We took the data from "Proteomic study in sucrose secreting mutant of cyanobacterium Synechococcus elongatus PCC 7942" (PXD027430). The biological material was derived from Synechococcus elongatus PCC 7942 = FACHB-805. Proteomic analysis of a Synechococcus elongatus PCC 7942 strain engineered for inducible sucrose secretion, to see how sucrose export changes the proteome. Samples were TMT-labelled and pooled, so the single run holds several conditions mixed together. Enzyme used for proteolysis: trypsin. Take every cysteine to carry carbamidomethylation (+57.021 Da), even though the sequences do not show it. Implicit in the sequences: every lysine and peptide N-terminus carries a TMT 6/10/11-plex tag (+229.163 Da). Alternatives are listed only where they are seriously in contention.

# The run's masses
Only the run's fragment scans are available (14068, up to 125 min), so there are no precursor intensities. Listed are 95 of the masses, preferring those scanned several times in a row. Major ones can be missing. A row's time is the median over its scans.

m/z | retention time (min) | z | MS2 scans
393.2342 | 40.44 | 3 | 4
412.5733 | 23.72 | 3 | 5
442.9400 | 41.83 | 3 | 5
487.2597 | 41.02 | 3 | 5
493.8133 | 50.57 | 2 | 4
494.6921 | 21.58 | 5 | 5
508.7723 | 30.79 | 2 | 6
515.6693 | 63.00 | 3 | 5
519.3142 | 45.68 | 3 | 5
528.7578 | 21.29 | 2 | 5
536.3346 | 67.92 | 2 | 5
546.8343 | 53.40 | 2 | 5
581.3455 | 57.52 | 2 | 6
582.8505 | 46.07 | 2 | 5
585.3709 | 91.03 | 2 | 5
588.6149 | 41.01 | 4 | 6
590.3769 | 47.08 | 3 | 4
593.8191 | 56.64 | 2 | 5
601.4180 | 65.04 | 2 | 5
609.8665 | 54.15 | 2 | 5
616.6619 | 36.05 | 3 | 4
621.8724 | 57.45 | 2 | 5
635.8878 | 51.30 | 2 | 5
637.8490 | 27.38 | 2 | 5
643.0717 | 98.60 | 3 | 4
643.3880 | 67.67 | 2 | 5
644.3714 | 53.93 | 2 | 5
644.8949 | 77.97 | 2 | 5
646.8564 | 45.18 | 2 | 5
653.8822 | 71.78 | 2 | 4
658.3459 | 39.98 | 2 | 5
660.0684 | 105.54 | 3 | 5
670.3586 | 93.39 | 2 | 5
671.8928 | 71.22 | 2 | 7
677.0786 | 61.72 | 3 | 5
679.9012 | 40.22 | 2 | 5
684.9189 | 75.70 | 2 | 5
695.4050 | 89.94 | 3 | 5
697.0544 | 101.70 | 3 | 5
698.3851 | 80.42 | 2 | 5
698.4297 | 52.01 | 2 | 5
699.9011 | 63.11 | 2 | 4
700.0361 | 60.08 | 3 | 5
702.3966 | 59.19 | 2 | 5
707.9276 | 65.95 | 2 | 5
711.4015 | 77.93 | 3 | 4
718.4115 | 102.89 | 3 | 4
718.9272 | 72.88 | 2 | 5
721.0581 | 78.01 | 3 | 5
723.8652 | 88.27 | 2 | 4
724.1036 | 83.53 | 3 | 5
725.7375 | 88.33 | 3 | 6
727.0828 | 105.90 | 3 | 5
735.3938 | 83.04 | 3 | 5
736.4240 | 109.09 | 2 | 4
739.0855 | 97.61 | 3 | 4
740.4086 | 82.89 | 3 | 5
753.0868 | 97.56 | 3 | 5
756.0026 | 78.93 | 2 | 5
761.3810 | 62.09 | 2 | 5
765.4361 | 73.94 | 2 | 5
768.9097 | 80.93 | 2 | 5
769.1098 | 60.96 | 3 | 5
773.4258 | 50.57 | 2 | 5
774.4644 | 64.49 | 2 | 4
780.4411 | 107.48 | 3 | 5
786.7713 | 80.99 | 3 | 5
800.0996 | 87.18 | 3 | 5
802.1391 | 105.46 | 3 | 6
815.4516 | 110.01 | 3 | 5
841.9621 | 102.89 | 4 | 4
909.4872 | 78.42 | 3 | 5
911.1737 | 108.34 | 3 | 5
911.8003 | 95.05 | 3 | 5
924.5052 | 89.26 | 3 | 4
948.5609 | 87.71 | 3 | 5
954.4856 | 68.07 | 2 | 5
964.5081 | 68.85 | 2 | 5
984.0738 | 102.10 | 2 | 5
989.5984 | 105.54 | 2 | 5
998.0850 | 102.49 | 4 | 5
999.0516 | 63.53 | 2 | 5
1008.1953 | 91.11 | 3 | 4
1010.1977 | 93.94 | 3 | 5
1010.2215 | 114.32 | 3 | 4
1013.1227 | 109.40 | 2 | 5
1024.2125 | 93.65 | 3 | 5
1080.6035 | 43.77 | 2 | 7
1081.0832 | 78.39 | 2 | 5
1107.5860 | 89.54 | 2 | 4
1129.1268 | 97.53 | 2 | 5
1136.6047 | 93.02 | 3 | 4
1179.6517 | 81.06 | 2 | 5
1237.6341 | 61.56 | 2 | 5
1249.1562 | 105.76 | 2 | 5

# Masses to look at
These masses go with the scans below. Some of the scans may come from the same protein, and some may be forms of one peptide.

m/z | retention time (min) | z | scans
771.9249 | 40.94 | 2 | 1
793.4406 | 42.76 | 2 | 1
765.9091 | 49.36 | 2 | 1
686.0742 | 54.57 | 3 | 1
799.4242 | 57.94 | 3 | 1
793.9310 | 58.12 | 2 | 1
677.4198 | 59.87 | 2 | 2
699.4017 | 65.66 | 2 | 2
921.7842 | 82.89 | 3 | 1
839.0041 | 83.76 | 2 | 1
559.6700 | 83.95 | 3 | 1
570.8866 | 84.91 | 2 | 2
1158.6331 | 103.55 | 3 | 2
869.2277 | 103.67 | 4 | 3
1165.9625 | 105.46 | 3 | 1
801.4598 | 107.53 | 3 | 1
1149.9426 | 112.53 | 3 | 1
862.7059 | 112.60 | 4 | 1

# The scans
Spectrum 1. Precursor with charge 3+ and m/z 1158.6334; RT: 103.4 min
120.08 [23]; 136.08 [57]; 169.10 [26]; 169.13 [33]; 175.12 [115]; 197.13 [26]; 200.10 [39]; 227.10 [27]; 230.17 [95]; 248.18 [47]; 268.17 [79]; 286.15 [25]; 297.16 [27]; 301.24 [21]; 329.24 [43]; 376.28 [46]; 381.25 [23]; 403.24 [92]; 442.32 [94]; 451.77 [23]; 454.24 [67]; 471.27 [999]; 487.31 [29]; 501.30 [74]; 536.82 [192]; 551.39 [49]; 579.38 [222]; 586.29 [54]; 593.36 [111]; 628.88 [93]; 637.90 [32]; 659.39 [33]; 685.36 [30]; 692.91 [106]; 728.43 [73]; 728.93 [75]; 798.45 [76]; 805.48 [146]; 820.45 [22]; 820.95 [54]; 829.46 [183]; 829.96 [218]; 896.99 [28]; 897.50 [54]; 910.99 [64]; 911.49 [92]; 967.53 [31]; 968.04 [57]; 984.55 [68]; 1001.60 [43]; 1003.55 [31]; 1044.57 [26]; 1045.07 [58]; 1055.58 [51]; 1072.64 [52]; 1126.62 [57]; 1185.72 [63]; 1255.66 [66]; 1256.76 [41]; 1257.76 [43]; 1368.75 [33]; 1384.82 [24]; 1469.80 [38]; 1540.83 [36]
Top hit: VLHPEPVAIAQASDYLATLEAASVLVDPAQR (prob. 0.99)
From: Glycine--tRNA ligase beta subunit (glyS, Q31SB9)
Fragment annotation: Y immonium at 136.08, PA internal at 169.10, PV-CO internal at 169.13, y1 at 175.12, PV internal at 197.13, AQ internal at 200.10, PE internal at 227.10, cleaved tag at 230.17, PVA internal at 268.17, y2-NH3 at 286.15, PAQ internal at 297.16, a1 at 301.24, b1 at 329.24, PVAI internal at 381.25, b5 2+ at 403.24, b2 at 442.32, b6 2+ at 451.77, y4-NH3 at 454.24, y4 at 471.27, b7 2+ at 501.30, b8 2+ at 536.82, a3 at 551.39, b3 at 579.38, y5 at 586.29, b9 2+ at 593.36, b10 2+ at 628.88, y6 at 685.36, b11 2+ at 692.91, b12 2+ at 728.43, b12 2+ isotope at 728.93, y7 at 798.45, b5 at 805.48, b14-H2O 2+ at 820.45, b14-NH3 2+ at 820.95, b14 2+ at 829.46, b14 2+ isotope at 829.96, b15 2+ at 910.99, b15 2+ isotope at 911.49, b16 2+ at 967.53, b16 2+ isotope at 968.04, y9 at 984.55, b7 at 1001.60, b18-H2O 2+ at 1044.57, b18-NH3 2+ at 1045.07, y10 at 1055.58, b8 at 1072.64, y11 at 1126.62, b9 at 1185.72, y12 at 1255.66, b10 at 1256.76, b10 isotope at 1257.76, y13 at 1368.75, b11 at 1384.82, y14 at 1469.80, y15 at 1540.83

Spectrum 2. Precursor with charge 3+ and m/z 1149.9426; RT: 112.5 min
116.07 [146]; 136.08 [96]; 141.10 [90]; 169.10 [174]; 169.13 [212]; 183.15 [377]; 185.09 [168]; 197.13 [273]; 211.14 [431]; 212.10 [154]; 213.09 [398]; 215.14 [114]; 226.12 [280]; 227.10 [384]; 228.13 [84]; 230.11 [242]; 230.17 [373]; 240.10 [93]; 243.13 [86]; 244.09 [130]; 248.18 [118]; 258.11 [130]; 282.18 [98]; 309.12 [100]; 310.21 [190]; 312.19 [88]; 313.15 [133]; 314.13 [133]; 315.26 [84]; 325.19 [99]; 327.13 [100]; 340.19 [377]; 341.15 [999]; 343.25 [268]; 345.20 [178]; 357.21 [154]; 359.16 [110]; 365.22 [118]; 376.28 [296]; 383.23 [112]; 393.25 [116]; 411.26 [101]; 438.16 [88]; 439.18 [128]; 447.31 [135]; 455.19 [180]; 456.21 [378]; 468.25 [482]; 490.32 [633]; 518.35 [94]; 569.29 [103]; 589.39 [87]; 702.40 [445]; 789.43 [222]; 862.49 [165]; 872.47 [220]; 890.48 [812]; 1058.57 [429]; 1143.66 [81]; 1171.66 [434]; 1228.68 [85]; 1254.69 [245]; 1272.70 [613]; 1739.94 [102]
Top hit: LFPDSTPALTPLEQPVLTTEQSAVLNPDQP (prob. 0.90)
From: UPF0182 protein Synpcc7942_1783 (Synpcc7942_1783, Q31MA6)
Fragment annotation: y1 at 116.07, PA-CO internal at 141.10, PA internal at 169.10, PV-CO internal at 169.13, PL-CO internal at 183.15, PD-CO internal at 185.09, PV internal at 197.13, PL internal at 211.14, NP internal at 212.10, PD internal at 213.09, LT internal at 215.14, y2-H2O at 226.12, y2-NH3 at 227.10, LN internal at 228.13, EQ-CO internal at 230.11, cleaved tag at 230.17, EQ-H2O internal at 240.10, LE internal at 243.13, DQ internal at 244.09, EQ internal at 258.11, PAL internal at 282.18, PVL internal at 310.21, LTP internal at 312.19, a1 at 315.26, QPV internal at 325.19, NPD internal at 327.13, PLE internal at 340.19, y3-H2O at 341.15, b1 at 343.25, y3 at 359.16, TPAL internal at 383.23, PVLT internal at 411.26, y4-NH3 at 439.18, NPDQ internal at 455.19, y4 at 456.21, PLEQ internal at 468.25, b2 at 490.32, b4 at 702.40, b5 at 789.43, a6 at 862.49, b6-H2O at 872.47, b6 at 890.48, b8 at 1058.57, a9 at 1143.66, b9 at 1171.66, b10-H2O at 1254.69, b10 at 1272.70, b14 at 1739.94

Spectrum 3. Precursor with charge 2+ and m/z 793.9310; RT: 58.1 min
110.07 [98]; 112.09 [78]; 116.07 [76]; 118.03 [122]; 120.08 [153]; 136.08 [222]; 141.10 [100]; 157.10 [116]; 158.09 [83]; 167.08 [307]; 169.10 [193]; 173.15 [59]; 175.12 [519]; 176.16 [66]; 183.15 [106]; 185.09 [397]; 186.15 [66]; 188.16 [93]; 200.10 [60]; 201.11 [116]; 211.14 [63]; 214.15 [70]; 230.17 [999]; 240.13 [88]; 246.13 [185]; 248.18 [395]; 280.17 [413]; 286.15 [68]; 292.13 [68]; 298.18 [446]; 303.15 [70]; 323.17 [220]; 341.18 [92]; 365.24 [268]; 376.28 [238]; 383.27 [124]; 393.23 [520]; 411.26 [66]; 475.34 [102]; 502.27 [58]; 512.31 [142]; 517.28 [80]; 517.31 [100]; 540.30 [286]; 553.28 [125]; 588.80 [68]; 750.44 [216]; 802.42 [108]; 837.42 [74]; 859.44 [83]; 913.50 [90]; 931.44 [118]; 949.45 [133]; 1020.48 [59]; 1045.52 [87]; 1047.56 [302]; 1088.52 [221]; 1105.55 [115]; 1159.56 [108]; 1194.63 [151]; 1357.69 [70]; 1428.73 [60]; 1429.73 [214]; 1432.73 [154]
Top hit: YFPIYQATAQR (prob. 0.99)
From: Glycine--tRNA ligase beta subunit (glyS, Q31SB9)
Fragment annotation: R-NH3 immonium at 112.09, F immonium at 120.08, Y immonium at 136.08, y1-NH3 at 158.09, y1 at 175.12, cleaved tag at 230.17, y2-NH3 at 286.15, a1 at 365.24, b1 at 393.23, PIYQ internal at 502.27, a2 at 512.31, b2 at 540.30, b4 at 750.44, y7 at 837.42, b5 at 913.50, y9 at 1047.56, y10 at 1194.63

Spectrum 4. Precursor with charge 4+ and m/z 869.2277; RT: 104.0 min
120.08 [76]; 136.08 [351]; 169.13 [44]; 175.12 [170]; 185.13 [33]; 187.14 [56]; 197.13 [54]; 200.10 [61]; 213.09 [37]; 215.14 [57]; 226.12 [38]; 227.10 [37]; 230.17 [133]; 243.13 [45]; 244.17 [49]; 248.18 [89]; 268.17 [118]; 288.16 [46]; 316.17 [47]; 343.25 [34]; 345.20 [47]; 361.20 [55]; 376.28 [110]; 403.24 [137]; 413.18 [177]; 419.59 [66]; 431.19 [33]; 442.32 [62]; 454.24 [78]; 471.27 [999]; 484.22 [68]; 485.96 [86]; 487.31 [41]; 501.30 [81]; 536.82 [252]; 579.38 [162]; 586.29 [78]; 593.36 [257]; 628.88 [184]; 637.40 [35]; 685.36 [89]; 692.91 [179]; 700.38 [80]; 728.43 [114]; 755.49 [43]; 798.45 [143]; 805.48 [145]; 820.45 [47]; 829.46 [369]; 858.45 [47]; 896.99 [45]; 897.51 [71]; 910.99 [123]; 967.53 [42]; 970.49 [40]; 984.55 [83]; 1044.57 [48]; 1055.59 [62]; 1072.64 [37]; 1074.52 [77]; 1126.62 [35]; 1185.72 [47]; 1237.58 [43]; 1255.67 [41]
The same neutral mass as scan 1, at another charge. Shared peaks include scan 1's y4, y5, y6, y7, y9, y10, y11 and y12.
Top hit: VLHPEPVAIAQASDYLATLEAASVLVDPAQR (prob. 0.99)
From: Glycine--tRNA ligase beta subunit (glyS, Q31SB9)
Fragment annotation: Y immonium at 136.08, PV-CO internal at 169.13, y1 at 175.12, AI internal at 185.13, TL-CO internal at 187.14, PV internal at 197.13, AQ internal at 200.10, DP internal at 213.09, TL internal at 215.14, PE internal at 227.10, cleaved tag at 230.17, LE internal at 243.13, PVA internal at 268.17, b5 2+ at 403.24, b2 at 442.32, y4-NH3 at 454.24, y4 at 471.27, b7 2+ at 501.30, b8 2+ at 536.82, b3 at 579.38, y5 at 586.29, b9 2+ at 593.36, b10 2+ at 628.88, y6 at 685.36, b11 2+ at 692.91, b12 2+ at 728.43, y7 at 798.45, b5 at 805.48, b14-H2O 2+ at 820.45, b14 2+ at 829.46, y8 at 897.51, b15 2+ at 910.99, b16 2+ at 967.53, y9 at 984.55, b18-H2O 2+ at 1044.57, y10 at 1055.59, b8 at 1072.64, y11 at 1126.62, b9 at 1185.72, y12 at 1255.67

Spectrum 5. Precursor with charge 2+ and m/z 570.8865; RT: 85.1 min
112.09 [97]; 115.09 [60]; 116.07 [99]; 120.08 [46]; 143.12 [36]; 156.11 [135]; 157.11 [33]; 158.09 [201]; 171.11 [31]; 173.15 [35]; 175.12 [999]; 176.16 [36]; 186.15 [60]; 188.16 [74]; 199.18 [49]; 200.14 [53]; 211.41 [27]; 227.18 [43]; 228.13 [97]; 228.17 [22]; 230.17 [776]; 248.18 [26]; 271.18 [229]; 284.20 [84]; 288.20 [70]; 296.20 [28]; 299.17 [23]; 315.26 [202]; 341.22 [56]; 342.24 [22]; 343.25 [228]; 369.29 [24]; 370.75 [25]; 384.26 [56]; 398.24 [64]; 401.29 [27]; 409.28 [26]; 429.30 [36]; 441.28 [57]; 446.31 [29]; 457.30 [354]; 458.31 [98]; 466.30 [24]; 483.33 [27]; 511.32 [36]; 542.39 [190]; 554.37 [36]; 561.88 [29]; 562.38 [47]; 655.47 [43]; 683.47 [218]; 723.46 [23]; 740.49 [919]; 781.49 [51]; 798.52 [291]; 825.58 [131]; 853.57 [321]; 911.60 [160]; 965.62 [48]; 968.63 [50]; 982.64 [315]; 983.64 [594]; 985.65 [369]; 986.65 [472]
Top hit: LNLLGLLR (prob. 0.99)
From: Glycine--tRNA ligase beta subunit (glyS, Q31SB9)
Fragment annotation: R-NH3 immonium at 112.09, LG-CO internal at 143.12, y1-H2O at 157.11, y1-NH3 at 158.09, LG internal at 171.11, y1 at 175.12, LL-CO internal at 199.18, NL-CO internal at 200.14, LL internal at 227.18, NL internal at 228.13, cleaved tag at 230.17, y2-NH3 at 271.18, LLG internal at 284.20, y2 at 288.20, a1 at 315.26, NLL internal at 341.22, b1 at 343.25, y3-NH3 at 384.26, NLLG internal at 398.24, y3 at 401.29, a2 at 429.30, y4-NH3 at 441.28, b2 at 457.30, y4 at 458.31, a3 at 542.39, y5-NH3 at 554.37, p-H2O 2+ at 561.88, p-NH3 2+ at 562.38, a4 at 655.47, b4 at 683.47, b5-NH3 at 723.46, b5 at 740.49, y7-NH3 at 781.49, y7 at 798.52, a6 at 825.58, b6 at 853.57

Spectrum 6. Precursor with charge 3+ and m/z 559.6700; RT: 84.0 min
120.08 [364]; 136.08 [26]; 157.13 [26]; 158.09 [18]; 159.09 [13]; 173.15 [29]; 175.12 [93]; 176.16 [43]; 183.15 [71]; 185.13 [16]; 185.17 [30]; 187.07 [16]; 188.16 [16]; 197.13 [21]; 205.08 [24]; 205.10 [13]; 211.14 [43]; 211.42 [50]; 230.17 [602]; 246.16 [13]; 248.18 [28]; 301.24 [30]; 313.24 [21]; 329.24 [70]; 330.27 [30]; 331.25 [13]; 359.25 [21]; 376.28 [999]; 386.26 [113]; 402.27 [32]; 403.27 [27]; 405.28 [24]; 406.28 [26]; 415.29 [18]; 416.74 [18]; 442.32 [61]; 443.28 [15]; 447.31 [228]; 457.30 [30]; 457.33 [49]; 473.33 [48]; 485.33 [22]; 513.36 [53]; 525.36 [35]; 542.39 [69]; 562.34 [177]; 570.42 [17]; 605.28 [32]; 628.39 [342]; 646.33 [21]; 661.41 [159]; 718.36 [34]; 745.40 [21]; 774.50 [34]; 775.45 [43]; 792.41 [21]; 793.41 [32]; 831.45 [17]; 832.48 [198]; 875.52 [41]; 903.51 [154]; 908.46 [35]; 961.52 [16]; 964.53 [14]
Top hit: VLADFGAIVKGE (prob. 0.99)
From: Glycine--tRNA ligase beta subunit (glyS, Q31SB9)
Fragment annotation: F immonium at 120.08, y2-H2O at 187.07, y2 at 205.08, cleaved tag at 230.17, a1 at 301.24, b1 at 329.24, b2 at 442.32, b3 at 513.36, y3 at 562.34, IVK internal at 570.42, b4 at 628.39, y4 at 661.41, y5 at 774.50, b5 at 775.45, b6 at 832.48, a7 at 875.52, b7 at 903.51

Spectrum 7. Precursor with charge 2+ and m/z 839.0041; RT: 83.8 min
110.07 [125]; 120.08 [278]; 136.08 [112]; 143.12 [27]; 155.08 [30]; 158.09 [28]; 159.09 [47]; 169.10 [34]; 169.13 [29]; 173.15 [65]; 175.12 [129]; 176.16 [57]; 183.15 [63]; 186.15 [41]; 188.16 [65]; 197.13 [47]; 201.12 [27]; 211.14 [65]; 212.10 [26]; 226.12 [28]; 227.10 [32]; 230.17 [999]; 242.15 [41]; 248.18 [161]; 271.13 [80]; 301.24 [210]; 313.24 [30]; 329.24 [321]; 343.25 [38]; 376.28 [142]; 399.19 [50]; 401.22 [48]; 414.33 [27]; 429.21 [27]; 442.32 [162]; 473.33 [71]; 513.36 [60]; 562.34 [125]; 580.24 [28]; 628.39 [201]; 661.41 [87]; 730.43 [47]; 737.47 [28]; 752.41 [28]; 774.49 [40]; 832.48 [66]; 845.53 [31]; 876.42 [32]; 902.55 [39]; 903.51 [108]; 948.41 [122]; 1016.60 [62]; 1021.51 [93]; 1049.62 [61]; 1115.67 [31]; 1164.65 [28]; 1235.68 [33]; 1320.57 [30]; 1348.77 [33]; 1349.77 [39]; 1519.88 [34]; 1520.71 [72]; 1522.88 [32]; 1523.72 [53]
Same neutral mass as scan 6, at another charge and at about the same time. The peaks in common include scan 6's b2, b3, b4, b6, b7, y3, y4 and y5.
Top hit: VLADFGAIVKGE (prob. 0.99)
From: Glycine--tRNA ligase beta subunit (glyS, Q31SB9)
Fragment annotation: F immonium at 120.08, cleaved tag at 230.17, GAI internal at 242.15, a1 at 301.24, b1 at 329.24, a2 at 414.33, b2 at 442.32, b3 at 513.36, y3 at 562.34, b4 at 628.39, y4 at 661.41, y5 at 774.49, b6 at 832.48, y6 at 845.53, y7 at 902.55, b7 at 903.51, b8 at 1016.60, y8 at 1049.62, b9 at 1115.67, y9 at 1164.65, y10 at 1235.68, y11 at 1348.77, y11 isotope at 1349.77

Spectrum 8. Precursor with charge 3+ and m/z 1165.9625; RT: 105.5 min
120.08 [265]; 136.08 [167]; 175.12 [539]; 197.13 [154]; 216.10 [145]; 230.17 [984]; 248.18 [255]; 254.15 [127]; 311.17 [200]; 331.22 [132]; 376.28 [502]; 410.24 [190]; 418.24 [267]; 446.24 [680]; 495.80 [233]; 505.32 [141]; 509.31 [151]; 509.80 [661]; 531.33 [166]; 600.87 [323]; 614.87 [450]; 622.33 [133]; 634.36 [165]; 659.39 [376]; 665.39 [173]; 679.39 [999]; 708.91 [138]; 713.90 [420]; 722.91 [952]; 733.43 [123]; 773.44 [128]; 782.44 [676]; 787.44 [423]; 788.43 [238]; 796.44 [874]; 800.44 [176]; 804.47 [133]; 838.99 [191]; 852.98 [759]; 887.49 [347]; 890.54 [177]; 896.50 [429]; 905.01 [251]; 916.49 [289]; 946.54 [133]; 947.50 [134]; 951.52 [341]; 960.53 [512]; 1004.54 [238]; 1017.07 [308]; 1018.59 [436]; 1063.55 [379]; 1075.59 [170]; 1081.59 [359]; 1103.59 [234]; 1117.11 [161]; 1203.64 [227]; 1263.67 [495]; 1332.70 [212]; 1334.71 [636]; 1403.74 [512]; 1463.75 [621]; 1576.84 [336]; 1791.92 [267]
Top hit: TDSKQPLESFLSQLEAVTFQEQLGSVR (prob. 0.99)
From: Glycine--tRNA ligase beta subunit (glyS, Q31SB9)
Fragment annotation: F immonium at 120.08, y1 at 175.12, SQ internal at 216.10, cleaved tag at 230.17, b1 at 331.22, y4 at 418.24, b2 at 446.24, b5 2+ at 509.80, y5 at 531.33, b7 2+ at 614.87, y6 at 659.39, b8 2+ at 679.39, b9-H2O 2+ at 713.90, b9 2+ at 722.91, b10-H2O 2+ at 787.44, y7 at 788.43, b10 2+ at 796.44, b11 2+ at 852.98, b12-H2O 2+ at 887.49, b4 at 890.54, b12 2+ at 896.50, y8 at 916.49, b13-H2O 2+ at 951.52, b13 2+ at 960.53, b14 2+ at 1017.07, b5 at 1018.59, y9 at 1063.55, b15 2+ at 1081.59, b16 2+ at 1117.11, y11 at 1263.67, y12 at 1334.71, y13 at 1463.75, y14 at 1576.84, y16 at 1791.92
Apparently also in the isolation window: QIEEAFGVSAAAPVGGVVVAAAAGAAAEAVEEK/3 at m/z 1166.64, with y1 at 376.28, y2 at 505.32, y3 at 634.36, y4 at 733.43, b5 at 800.44, y5 at 804.47, b6 at 947.50, y8 at 1075.59, b8 at 1103.59, y10 at 1203.64, b11 at 1332.70, b12 at 1403.74

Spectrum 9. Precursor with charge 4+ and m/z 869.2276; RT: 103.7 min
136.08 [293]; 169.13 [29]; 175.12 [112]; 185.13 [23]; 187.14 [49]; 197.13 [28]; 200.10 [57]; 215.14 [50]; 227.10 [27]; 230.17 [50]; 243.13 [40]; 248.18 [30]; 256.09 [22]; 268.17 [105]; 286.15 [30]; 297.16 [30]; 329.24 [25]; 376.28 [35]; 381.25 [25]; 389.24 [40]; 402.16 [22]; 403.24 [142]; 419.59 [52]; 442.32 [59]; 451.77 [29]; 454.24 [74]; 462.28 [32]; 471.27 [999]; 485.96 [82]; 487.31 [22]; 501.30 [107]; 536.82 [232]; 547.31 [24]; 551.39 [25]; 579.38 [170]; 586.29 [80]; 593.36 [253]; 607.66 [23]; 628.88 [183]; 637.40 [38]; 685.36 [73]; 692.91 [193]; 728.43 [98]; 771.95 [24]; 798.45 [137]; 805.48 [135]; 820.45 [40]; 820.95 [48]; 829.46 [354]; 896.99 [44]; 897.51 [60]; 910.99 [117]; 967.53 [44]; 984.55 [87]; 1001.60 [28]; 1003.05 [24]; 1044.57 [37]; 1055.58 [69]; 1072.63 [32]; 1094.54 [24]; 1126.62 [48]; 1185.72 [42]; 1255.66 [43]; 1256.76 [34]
The same precursor as scan 4 and at about the same time. Shared peaks include that scan's y5, y6, y7, y8, y9, y10, y11 and y12.
Top hit: VLHPEPVAIAQASDYLATLEAASVLVDPAQR (prob. 0.99)
From: Glycine--tRNA ligase beta subunit (glyS, Q31SB9)
Fragment annotation: Y immonium at 136.08, PV-CO internal at 169.13, y1 at 175.12, AI internal at 185.13, TL-CO internal at 187.14, PV internal at 197.13, AQ internal at 200.10, TL internal at 215.14, PE internal at 227.10, cleaved tag at 230.17, LE internal at 243.13, PVA internal at 268.17, y2-NH3 at 286.15, PAQ internal at 297.16, b1 at 329.24, PVAI internal at 381.25, QASD internal at 402.16, b5 2+ at 403.24, b2 at 442.32, b6 2+ at 451.77, y4-NH3 at 454.24, y4 at 471.27, b7 2+ at 501.30, b8 2+ at 536.82, a3 at 551.39, b3 at 579.38, y5 at 586.29, b9 2+ at 593.36, b10 2+ at 628.88, y6 at 685.36, b11 2+ at 692.91, b12 2+ at 728.43, b13 2+ at 771.95, y7 at 798.45, b5 at 805.48, b14-H2O 2+ at 820.45, b14-NH3 2+ at 820.95, b14 2+ at 829.46, y8 at 897.51, b15 2+ at 910.99, b16 2+ at 967.53, y9 at 984.55, b7 at 1001.60, b17 2+ at 1003.05, b18-H2O 2+ at 1044.57, y10 at 1055.58, b8 at 1072.63, y11 at 1126.62, b9 at 1185.72, y12 at 1255.66, b10 at 1256.76

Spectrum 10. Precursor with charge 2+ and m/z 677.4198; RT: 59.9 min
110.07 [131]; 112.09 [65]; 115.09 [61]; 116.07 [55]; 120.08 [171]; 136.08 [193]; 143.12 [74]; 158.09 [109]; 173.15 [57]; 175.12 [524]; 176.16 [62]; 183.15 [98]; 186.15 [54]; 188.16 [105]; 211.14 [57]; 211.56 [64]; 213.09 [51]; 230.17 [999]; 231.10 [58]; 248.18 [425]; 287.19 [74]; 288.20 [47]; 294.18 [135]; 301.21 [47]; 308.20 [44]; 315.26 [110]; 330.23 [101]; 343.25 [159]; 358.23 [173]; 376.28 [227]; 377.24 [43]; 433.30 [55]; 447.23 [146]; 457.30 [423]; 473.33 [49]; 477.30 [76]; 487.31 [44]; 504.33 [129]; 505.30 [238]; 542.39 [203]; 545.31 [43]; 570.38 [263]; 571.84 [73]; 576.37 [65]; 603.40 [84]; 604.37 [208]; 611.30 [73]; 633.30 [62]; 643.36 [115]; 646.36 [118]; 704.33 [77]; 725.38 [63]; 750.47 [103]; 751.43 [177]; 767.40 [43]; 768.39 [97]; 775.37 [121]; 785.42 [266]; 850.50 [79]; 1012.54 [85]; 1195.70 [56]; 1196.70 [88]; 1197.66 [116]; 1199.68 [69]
Top hit: GAFVFVQK (prob. 0.99)
From: Glycine--tRNA ligase beta subunit (glyS, Q31SB9)
Fragment annotation: F immonium at 120.08, cleaved tag at 230.17, b1 at 287.19, a2 at 330.23, b2 at 358.23, y1 at 376.28, a3 at 477.30, y2-NH3 at 487.31, y2 at 504.33, b3 at 505.30, a4 at 576.37, y3 at 603.40, b4 at 604.37, y4 at 750.47, b5 at 751.43, b6 at 850.50

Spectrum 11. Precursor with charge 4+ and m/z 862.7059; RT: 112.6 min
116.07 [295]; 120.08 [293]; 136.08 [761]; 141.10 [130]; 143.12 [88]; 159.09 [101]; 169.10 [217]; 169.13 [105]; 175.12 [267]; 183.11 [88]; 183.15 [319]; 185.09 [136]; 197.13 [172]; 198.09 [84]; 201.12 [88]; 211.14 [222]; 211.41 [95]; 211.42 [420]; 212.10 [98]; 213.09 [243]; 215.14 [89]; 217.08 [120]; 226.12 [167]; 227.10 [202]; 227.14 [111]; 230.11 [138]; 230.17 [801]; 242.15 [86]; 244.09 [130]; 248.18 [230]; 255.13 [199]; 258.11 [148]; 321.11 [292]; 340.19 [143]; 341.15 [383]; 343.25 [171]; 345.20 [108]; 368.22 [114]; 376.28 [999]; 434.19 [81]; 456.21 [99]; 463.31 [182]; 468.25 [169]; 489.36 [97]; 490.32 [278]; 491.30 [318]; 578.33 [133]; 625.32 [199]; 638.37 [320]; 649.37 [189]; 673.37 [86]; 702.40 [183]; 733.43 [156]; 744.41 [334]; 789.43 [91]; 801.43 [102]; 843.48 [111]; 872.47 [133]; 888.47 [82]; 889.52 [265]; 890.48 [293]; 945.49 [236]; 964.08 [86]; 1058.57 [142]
Same neutral mass as scan 2, at another charge and at about the same time. Shared peaks include that scan's b1, b2, b4, b5, b6, b8, y1 and y4.
Top hit: LFPDSTPALTPLEQPVLTTEQSAVLNPDQP (prob. 0.90)
From: UPF0182 protein Synpcc7942_1783 (Synpcc7942_1783, Q31MA6)
Fragment annotation: y1 at 116.07, F immonium at 120.08, y2-H2O at 226.12, y2-NH3 at 227.10, cleaved tag at 230.17, y3-H2O at 341.15, b1 at 343.25, y4 at 456.21, b2 at 490.32, b4 at 702.40, b5 at 789.43, b6-H2O at 872.47, b6 at 890.48, b8 at 1058.57

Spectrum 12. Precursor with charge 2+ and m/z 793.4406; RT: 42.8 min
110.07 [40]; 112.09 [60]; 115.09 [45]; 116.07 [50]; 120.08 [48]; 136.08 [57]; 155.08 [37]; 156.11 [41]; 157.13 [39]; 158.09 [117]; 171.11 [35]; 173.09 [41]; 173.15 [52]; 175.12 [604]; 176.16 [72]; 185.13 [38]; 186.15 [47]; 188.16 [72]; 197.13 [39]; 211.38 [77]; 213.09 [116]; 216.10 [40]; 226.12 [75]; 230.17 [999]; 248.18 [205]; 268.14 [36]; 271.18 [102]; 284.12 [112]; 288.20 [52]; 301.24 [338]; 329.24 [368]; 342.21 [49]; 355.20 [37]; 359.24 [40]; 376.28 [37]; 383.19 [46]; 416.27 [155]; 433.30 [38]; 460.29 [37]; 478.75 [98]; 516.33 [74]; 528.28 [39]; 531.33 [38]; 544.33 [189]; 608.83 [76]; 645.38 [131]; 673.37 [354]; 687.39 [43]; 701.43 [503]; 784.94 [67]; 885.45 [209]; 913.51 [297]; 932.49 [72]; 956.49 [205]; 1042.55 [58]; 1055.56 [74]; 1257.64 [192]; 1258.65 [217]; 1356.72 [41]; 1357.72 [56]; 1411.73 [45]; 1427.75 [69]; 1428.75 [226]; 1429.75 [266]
Top hit: VSQEPDAVATAIR (prob. 0.99)
From: Glycine--tRNA ligase beta subunit (glyS, Q31SB9)
Fragment annotation: R-NH3 immonium at 112.09, AT-H2O internal at 155.08, AI-CO internal at 157.13, y1-NH3 at 158.09, AV internal at 171.11, AT internal at 173.09, y1 at 175.12, AI internal at 185.13, PD internal at 213.09, SQ internal at 216.10, cleaved tag at 230.17, y2-NH3 at 271.18, PDA internal at 284.12, y2 at 288.20, a1 at 301.24, b1 at 329.24, y3-NH3 at 342.21, y3 at 359.24, PDAV internal at 383.19, b2 at 416.27, y4 at 460.29, a3 at 516.33, y5 at 531.33, b3 at 544.33, a4 at 645.38, b4 at 673.37, y7 at 701.43, p-NH3 2+ at 784.94, b6 at 885.45, y9 at 913.51, b7 at 956.49, y10 at 1042.55, b8 at 1055.56, y12 at 1257.64, y12 isotope at 1258.65

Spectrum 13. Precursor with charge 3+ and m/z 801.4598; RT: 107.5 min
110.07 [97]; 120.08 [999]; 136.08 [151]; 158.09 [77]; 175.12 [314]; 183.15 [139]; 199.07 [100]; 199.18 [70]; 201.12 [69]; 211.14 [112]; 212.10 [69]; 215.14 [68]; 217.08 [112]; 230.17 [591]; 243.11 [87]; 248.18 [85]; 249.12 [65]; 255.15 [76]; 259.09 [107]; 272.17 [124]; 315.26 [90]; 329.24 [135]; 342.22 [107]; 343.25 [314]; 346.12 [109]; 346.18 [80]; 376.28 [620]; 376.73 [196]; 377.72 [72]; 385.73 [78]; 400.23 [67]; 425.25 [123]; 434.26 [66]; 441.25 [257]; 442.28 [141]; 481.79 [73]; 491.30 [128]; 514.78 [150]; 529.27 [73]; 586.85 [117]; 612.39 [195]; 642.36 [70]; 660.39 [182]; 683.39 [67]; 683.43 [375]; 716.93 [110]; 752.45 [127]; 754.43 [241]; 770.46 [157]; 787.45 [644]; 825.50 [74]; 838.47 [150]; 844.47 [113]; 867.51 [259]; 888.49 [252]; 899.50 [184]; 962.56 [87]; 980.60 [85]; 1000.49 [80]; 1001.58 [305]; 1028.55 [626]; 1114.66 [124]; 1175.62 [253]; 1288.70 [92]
Top hit: LPTAASEEFLILTPFTPLGR (prob. 0.99)
From: UPF0182 protein Synpcc7942_1783 (Synpcc7942_1783, Q31MA6)
Fragment annotation: F immonium at 120.08, y1-NH3 at 158.09, y1 at 175.12, PL-CO internal at 183.15, SE-H2O internal at 199.07, PL internal at 211.14, LT internal at 215.14, SE internal at 217.08, cleaved tag at 230.17, FT internal at 249.12, EE internal at 259.09, a1 at 315.26, b1 at 343.25, SEE internal at 346.12, TPF internal at 346.18, y4-NH3 at 425.25, y4 at 442.28, b4 at 612.39, b5 at 683.43, b6-H2O at 752.45, b6 at 770.46, y7 at 787.45, y8 at 888.49, b7 at 899.50, y9 at 1001.58, b8 at 1028.55, y10 at 1114.66, b9 at 1175.62, b10 at 1288.70
Apparently also in the isolation window: VPALNTHPLFIQDLSDLVEQTLEQPR/4 at m/z 801.44, with y2 at 272.17, y3 at 400.23, y4 at 529.27, y5 at 642.36, b6 at 825.50, b7 at 962.56

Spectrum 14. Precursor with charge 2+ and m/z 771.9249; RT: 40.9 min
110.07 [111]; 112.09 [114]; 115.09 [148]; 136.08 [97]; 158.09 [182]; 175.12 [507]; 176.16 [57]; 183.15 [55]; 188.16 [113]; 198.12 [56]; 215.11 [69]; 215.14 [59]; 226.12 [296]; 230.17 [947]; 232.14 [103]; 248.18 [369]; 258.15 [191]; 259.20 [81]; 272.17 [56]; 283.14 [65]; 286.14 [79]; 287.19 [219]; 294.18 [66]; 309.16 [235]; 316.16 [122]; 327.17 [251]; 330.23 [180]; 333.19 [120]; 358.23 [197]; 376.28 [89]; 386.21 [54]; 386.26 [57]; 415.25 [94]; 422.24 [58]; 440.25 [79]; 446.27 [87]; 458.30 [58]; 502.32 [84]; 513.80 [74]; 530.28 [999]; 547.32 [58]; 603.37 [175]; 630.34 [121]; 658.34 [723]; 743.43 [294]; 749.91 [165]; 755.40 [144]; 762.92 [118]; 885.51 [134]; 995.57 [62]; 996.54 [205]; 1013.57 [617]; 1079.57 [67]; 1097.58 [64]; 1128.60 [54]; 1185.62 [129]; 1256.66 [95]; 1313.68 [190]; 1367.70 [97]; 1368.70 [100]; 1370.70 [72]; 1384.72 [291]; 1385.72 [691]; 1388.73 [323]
Top hit: GAGDQLPQTLTGR (prob. 0.99)
From: Glycine--tRNA ligase beta subunit (glyS, Q31SB9)
Fragment annotation: R-NH3 immonium at 112.09, y1-NH3 at 158.09, y1 at 175.12, PQ-CO internal at 198.12, y2-NH3 at 215.11, TL internal at 215.14, PQ internal at 226.12, cleaved tag at 230.17, y2 at 232.14, a1 at 259.20, b1 at 287.19, PQT-H2O internal at 309.16, y3-NH3 at 316.16, PQT internal at 327.17, a2 at 330.23, y3 at 333.19, b2 at 358.23, b3 at 415.25, LPQT internal at 440.25, y4 at 446.27, b4 at 530.28, y5 at 547.32, a5 at 630.34, b5 at 658.34, y7-NH3 at 755.40, p-H2O 2+ at 762.92, y8 at 885.51, y9-H2O at 995.57, y9 at 1013.57, b9-H2O at 1079.57, b9 at 1097.58, y10 at 1128.60, y11 at 1185.62, y12 at 1256.66

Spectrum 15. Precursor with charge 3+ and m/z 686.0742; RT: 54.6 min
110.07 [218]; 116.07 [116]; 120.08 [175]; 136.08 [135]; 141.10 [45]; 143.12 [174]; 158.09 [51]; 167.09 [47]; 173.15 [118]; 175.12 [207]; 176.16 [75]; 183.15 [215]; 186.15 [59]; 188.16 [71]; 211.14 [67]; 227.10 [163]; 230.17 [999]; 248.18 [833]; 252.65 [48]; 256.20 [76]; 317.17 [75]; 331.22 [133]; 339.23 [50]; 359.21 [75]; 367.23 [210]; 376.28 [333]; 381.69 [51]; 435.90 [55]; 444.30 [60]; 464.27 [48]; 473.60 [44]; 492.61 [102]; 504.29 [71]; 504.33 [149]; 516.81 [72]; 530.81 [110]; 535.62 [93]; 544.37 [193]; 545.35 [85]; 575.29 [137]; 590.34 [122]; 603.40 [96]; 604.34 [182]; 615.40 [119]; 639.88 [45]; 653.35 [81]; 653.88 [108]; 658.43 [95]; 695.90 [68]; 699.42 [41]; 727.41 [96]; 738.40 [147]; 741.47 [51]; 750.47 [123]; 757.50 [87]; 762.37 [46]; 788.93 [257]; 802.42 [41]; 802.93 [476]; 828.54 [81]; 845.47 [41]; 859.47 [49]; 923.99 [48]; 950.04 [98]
Compared with scan 10, the neutral mass is about 702.38 Da heavier. Recurring here: that scan's y1, y2, y3 and y4.
Top hit: ETDKGAFVFVQK (prob. 0.99)
From: Glycine--tRNA ligase beta subunit (glyS, Q31SB9)
Fragment annotation: F immonium at 120.08, cleaved tag at 230.17, a1 at 331.22, b1 at 359.21, y4-NH3 2+ at 367.23, y1 at 376.28, y2 at 504.33, b6 2+ at 530.81, b3 at 575.29, y3 at 603.40, b7 2+ at 604.34, b8 2+ at 653.88, b9 2+ at 727.41, y9 2+ at 741.47, y4 at 750.47

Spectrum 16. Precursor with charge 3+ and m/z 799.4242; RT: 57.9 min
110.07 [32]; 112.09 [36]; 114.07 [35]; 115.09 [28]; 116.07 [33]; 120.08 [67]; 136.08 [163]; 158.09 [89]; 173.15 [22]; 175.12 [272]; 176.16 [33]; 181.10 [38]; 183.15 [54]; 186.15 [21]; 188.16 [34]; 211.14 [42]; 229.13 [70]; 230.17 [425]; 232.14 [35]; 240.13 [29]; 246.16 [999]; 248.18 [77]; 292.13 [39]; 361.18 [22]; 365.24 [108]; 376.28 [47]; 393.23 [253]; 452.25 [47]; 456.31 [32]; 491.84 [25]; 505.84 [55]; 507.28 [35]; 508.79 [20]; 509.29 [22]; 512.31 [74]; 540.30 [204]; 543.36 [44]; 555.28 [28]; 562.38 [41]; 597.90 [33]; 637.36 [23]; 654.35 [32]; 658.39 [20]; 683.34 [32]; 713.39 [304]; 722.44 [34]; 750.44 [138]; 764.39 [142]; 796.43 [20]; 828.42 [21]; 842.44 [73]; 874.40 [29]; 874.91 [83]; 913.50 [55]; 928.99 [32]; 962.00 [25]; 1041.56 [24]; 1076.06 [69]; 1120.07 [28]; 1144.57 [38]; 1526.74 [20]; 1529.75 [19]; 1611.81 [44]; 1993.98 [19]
Compared with scan 3, the neutral mass is about 809.40 Da heavier. Shared peaks include scan 3's b1, b2, b4, b5 and y1.
Top hit: YFPIYQATAQRDPAAIDAR (prob. 0.99)
From: Glycine--tRNA ligase beta subunit (glyS, Q31SB9)
Fragment annotation: R-NH3 immonium at 112.09, F immonium at 120.08, Y immonium at 136.08, y1-NH3 at 158.09, y1 at 175.12, y3 2+ at 181.10, PI-CO internal at 183.15, PI internal at 211.14, y2-NH3 at 229.13, cleaved tag at 230.17, PAA internal at 240.13, y2 at 246.16, YQ internal at 292.13, y3 at 361.18, a1 at 365.24, b1 at 393.23, a2 at 512.31, b2 at 540.30, b3 at 637.36, y7 at 713.39, a4 at 722.44, b4 at 750.44, y8 at 828.42, b12 2+ at 842.44, b5 at 913.50, y17 2+ at 928.99, b15 2+ at 962.00, b6 at 1041.56, b17 2+ at 1076.06

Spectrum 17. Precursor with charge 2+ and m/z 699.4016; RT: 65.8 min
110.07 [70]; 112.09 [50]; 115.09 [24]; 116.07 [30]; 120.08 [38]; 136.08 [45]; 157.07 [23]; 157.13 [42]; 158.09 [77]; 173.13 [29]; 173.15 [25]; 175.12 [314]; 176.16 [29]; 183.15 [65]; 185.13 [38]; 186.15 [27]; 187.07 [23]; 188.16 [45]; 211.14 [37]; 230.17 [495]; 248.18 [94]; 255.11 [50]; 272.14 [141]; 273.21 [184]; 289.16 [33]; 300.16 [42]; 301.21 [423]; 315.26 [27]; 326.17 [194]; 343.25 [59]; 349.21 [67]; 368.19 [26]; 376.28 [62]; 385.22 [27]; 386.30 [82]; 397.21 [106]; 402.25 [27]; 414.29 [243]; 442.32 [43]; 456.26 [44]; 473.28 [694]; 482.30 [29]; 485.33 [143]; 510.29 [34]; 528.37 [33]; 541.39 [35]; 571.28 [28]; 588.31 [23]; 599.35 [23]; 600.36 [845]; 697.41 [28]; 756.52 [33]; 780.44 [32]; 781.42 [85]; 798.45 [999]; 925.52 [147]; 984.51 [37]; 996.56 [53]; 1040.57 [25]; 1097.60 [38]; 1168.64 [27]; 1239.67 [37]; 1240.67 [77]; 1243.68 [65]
Top hit: AIADPLDALNR (prob. 0.99)
From: Glycine--tRNA ligase beta subunit (glyS, Q31SB9)
Fragment annotation: R-NH3 immonium at 112.09, IA-CO internal at 157.13, y1-NH3 at 158.09, y1 at 175.12, PL-CO internal at 183.15, IA internal at 185.13, AD internal at 187.07, PL internal at 211.14, cleaved tag at 230.17, y2-NH3 at 272.14, a1 at 273.21, y2 at 289.16, IAD internal at 300.16, b1 at 301.21, DPL internal at 326.17, y3-NH3 at 385.22, a2 at 386.30, IADP internal at 397.21, y3 at 402.25, b2 at 414.29, y4-NH3 at 456.26, y4 at 473.28, b3 at 485.33, PLDAL internal at 510.29, y5-NH3 at 571.28, y5 at 588.31, b4 at 600.36, b5 at 697.41, y7-H2O at 780.44, y7-NH3 at 781.42, y7 at 798.45, b7 at 925.52, y9 at 984.51, b8 at 996.56, y10 at 1097.60

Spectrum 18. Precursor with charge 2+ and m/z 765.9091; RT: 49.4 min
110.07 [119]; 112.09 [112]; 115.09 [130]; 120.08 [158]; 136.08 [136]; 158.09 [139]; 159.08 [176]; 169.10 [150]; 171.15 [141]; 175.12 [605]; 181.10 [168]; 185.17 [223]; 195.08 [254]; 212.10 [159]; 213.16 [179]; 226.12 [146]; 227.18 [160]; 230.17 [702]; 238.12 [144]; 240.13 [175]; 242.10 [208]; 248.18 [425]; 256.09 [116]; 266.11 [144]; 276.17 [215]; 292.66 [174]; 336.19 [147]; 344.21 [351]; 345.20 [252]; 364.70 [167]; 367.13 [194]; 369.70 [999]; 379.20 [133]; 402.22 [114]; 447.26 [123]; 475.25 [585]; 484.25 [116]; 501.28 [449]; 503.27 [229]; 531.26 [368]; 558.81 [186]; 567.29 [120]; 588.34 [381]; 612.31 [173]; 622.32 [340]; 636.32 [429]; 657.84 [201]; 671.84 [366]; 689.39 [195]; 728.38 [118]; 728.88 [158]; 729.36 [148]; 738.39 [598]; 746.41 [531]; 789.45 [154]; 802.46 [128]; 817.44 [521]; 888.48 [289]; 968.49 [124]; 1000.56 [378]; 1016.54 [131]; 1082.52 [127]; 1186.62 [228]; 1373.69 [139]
Top hit: DGEPTPAAIGFAR (prob. 0.99)
From: Glycine--tRNA ligase beta subunit (glyS, Q31SB9)
Fragment annotation: R-NH3 immonium at 112.09, F immonium at 120.08, y1-NH3 at 158.09, y1 at 175.12, cleaved tag at 230.17, b1 at 345.20, b2 at 402.22, a3 at 503.27, b3 at 531.26, b5 at 729.36, y8 at 802.46, b8 at 968.49, y10 at 1000.56, y12 at 1186.62

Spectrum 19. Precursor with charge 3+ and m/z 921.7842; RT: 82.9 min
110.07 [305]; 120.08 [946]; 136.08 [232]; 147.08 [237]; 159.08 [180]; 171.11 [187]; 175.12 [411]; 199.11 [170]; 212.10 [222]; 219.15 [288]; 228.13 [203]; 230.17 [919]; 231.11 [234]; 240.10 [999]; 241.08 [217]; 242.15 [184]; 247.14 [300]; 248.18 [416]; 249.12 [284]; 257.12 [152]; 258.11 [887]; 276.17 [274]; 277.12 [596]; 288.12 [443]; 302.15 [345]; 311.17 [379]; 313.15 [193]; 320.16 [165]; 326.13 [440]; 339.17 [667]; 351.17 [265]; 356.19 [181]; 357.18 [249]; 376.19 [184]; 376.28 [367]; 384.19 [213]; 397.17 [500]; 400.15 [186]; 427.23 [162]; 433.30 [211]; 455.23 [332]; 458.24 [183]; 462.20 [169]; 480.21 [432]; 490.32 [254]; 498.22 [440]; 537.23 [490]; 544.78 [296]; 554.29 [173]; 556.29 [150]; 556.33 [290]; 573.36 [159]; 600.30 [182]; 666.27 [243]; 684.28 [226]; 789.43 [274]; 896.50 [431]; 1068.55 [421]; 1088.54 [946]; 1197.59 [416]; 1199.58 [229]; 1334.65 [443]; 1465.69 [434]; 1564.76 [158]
Top hit: TQELDYPSGNDNVYNIYDGK (prob. 0.90)
From: UPF0182 protein Synpcc7942_1783 (Synpcc7942_1783, Q31MA6)
Fragment annotation: Y immonium at 136.08, cleaved tag at 230.17, y4 2+ at 356.19, y1 at 376.28, y2 at 433.30, y17 2+ at 1088.54, b10 at 1334.65

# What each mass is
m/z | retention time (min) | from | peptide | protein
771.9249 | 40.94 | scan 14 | GAGDQLPQTLTGR | glyS
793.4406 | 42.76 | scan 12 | VSQEPDAVATAIR | glyS
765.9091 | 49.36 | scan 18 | DGEPTPAAIGFAR | glyS
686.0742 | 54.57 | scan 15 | ETDKGAFVFVQK | glyS
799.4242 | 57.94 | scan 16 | YFPIYQATAQRDPAAIDAR | glyS
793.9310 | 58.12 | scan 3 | YFPIYQATAQR | glyS
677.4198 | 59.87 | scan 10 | GAFVFVQK | glyS
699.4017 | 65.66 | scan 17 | AIADPLDALNR | glyS
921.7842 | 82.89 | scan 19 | TQELDYPSGNDNVYNIYDGK | Synpcc7942_1783
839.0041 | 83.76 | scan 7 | VLADFGAIVKGE | glyS
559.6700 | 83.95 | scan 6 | VLADFGAIVKGE | glyS
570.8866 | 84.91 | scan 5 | LNLLGLLR | glyS
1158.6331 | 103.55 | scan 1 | VLHPEPVAIAQASDYLATLEAASVLVDPAQR | glyS
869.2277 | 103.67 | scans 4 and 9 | VLHPEPVAIAQASDYLATLEAASVLVDPAQR | glyS
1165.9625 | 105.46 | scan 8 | TDSKQPLESFLSQLEAVTFQEQLGSVR | glyS
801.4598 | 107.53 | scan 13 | LPTAASEEFLILTPFTPLGR | Synpcc7942_1783
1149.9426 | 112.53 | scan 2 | LFPDSTPALTPLEQPVLTTEQSAVLNPDQP | Synpcc7942_1783
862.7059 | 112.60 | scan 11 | LFPDSTPALTPLEQPVLTTEQSAVLNPDQP | Synpcc7942_1783

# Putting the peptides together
- Scans 1, 3, 4, 5, 6, 7, 8, 9, 10, 12, 14, 15, 16, 17 and 18: 12 peptides of Glycine--tRNA ligase beta subunit (glyS, Q31SB9). These scans cover residues 81-93, 106-117, 192-222, 287-305, 347-373, 433-445, 452-464, 581-591, 705-712 and 717-728 of its 728 residues.
- Scans 2, 11, 13 and 19: 3 peptides of UPF0182 protein Synpcc7942_1783 (Synpcc7942_1783, Q31MA6). These scans cover residues 561-580, 791-810 and 926-955 of its 955 residues.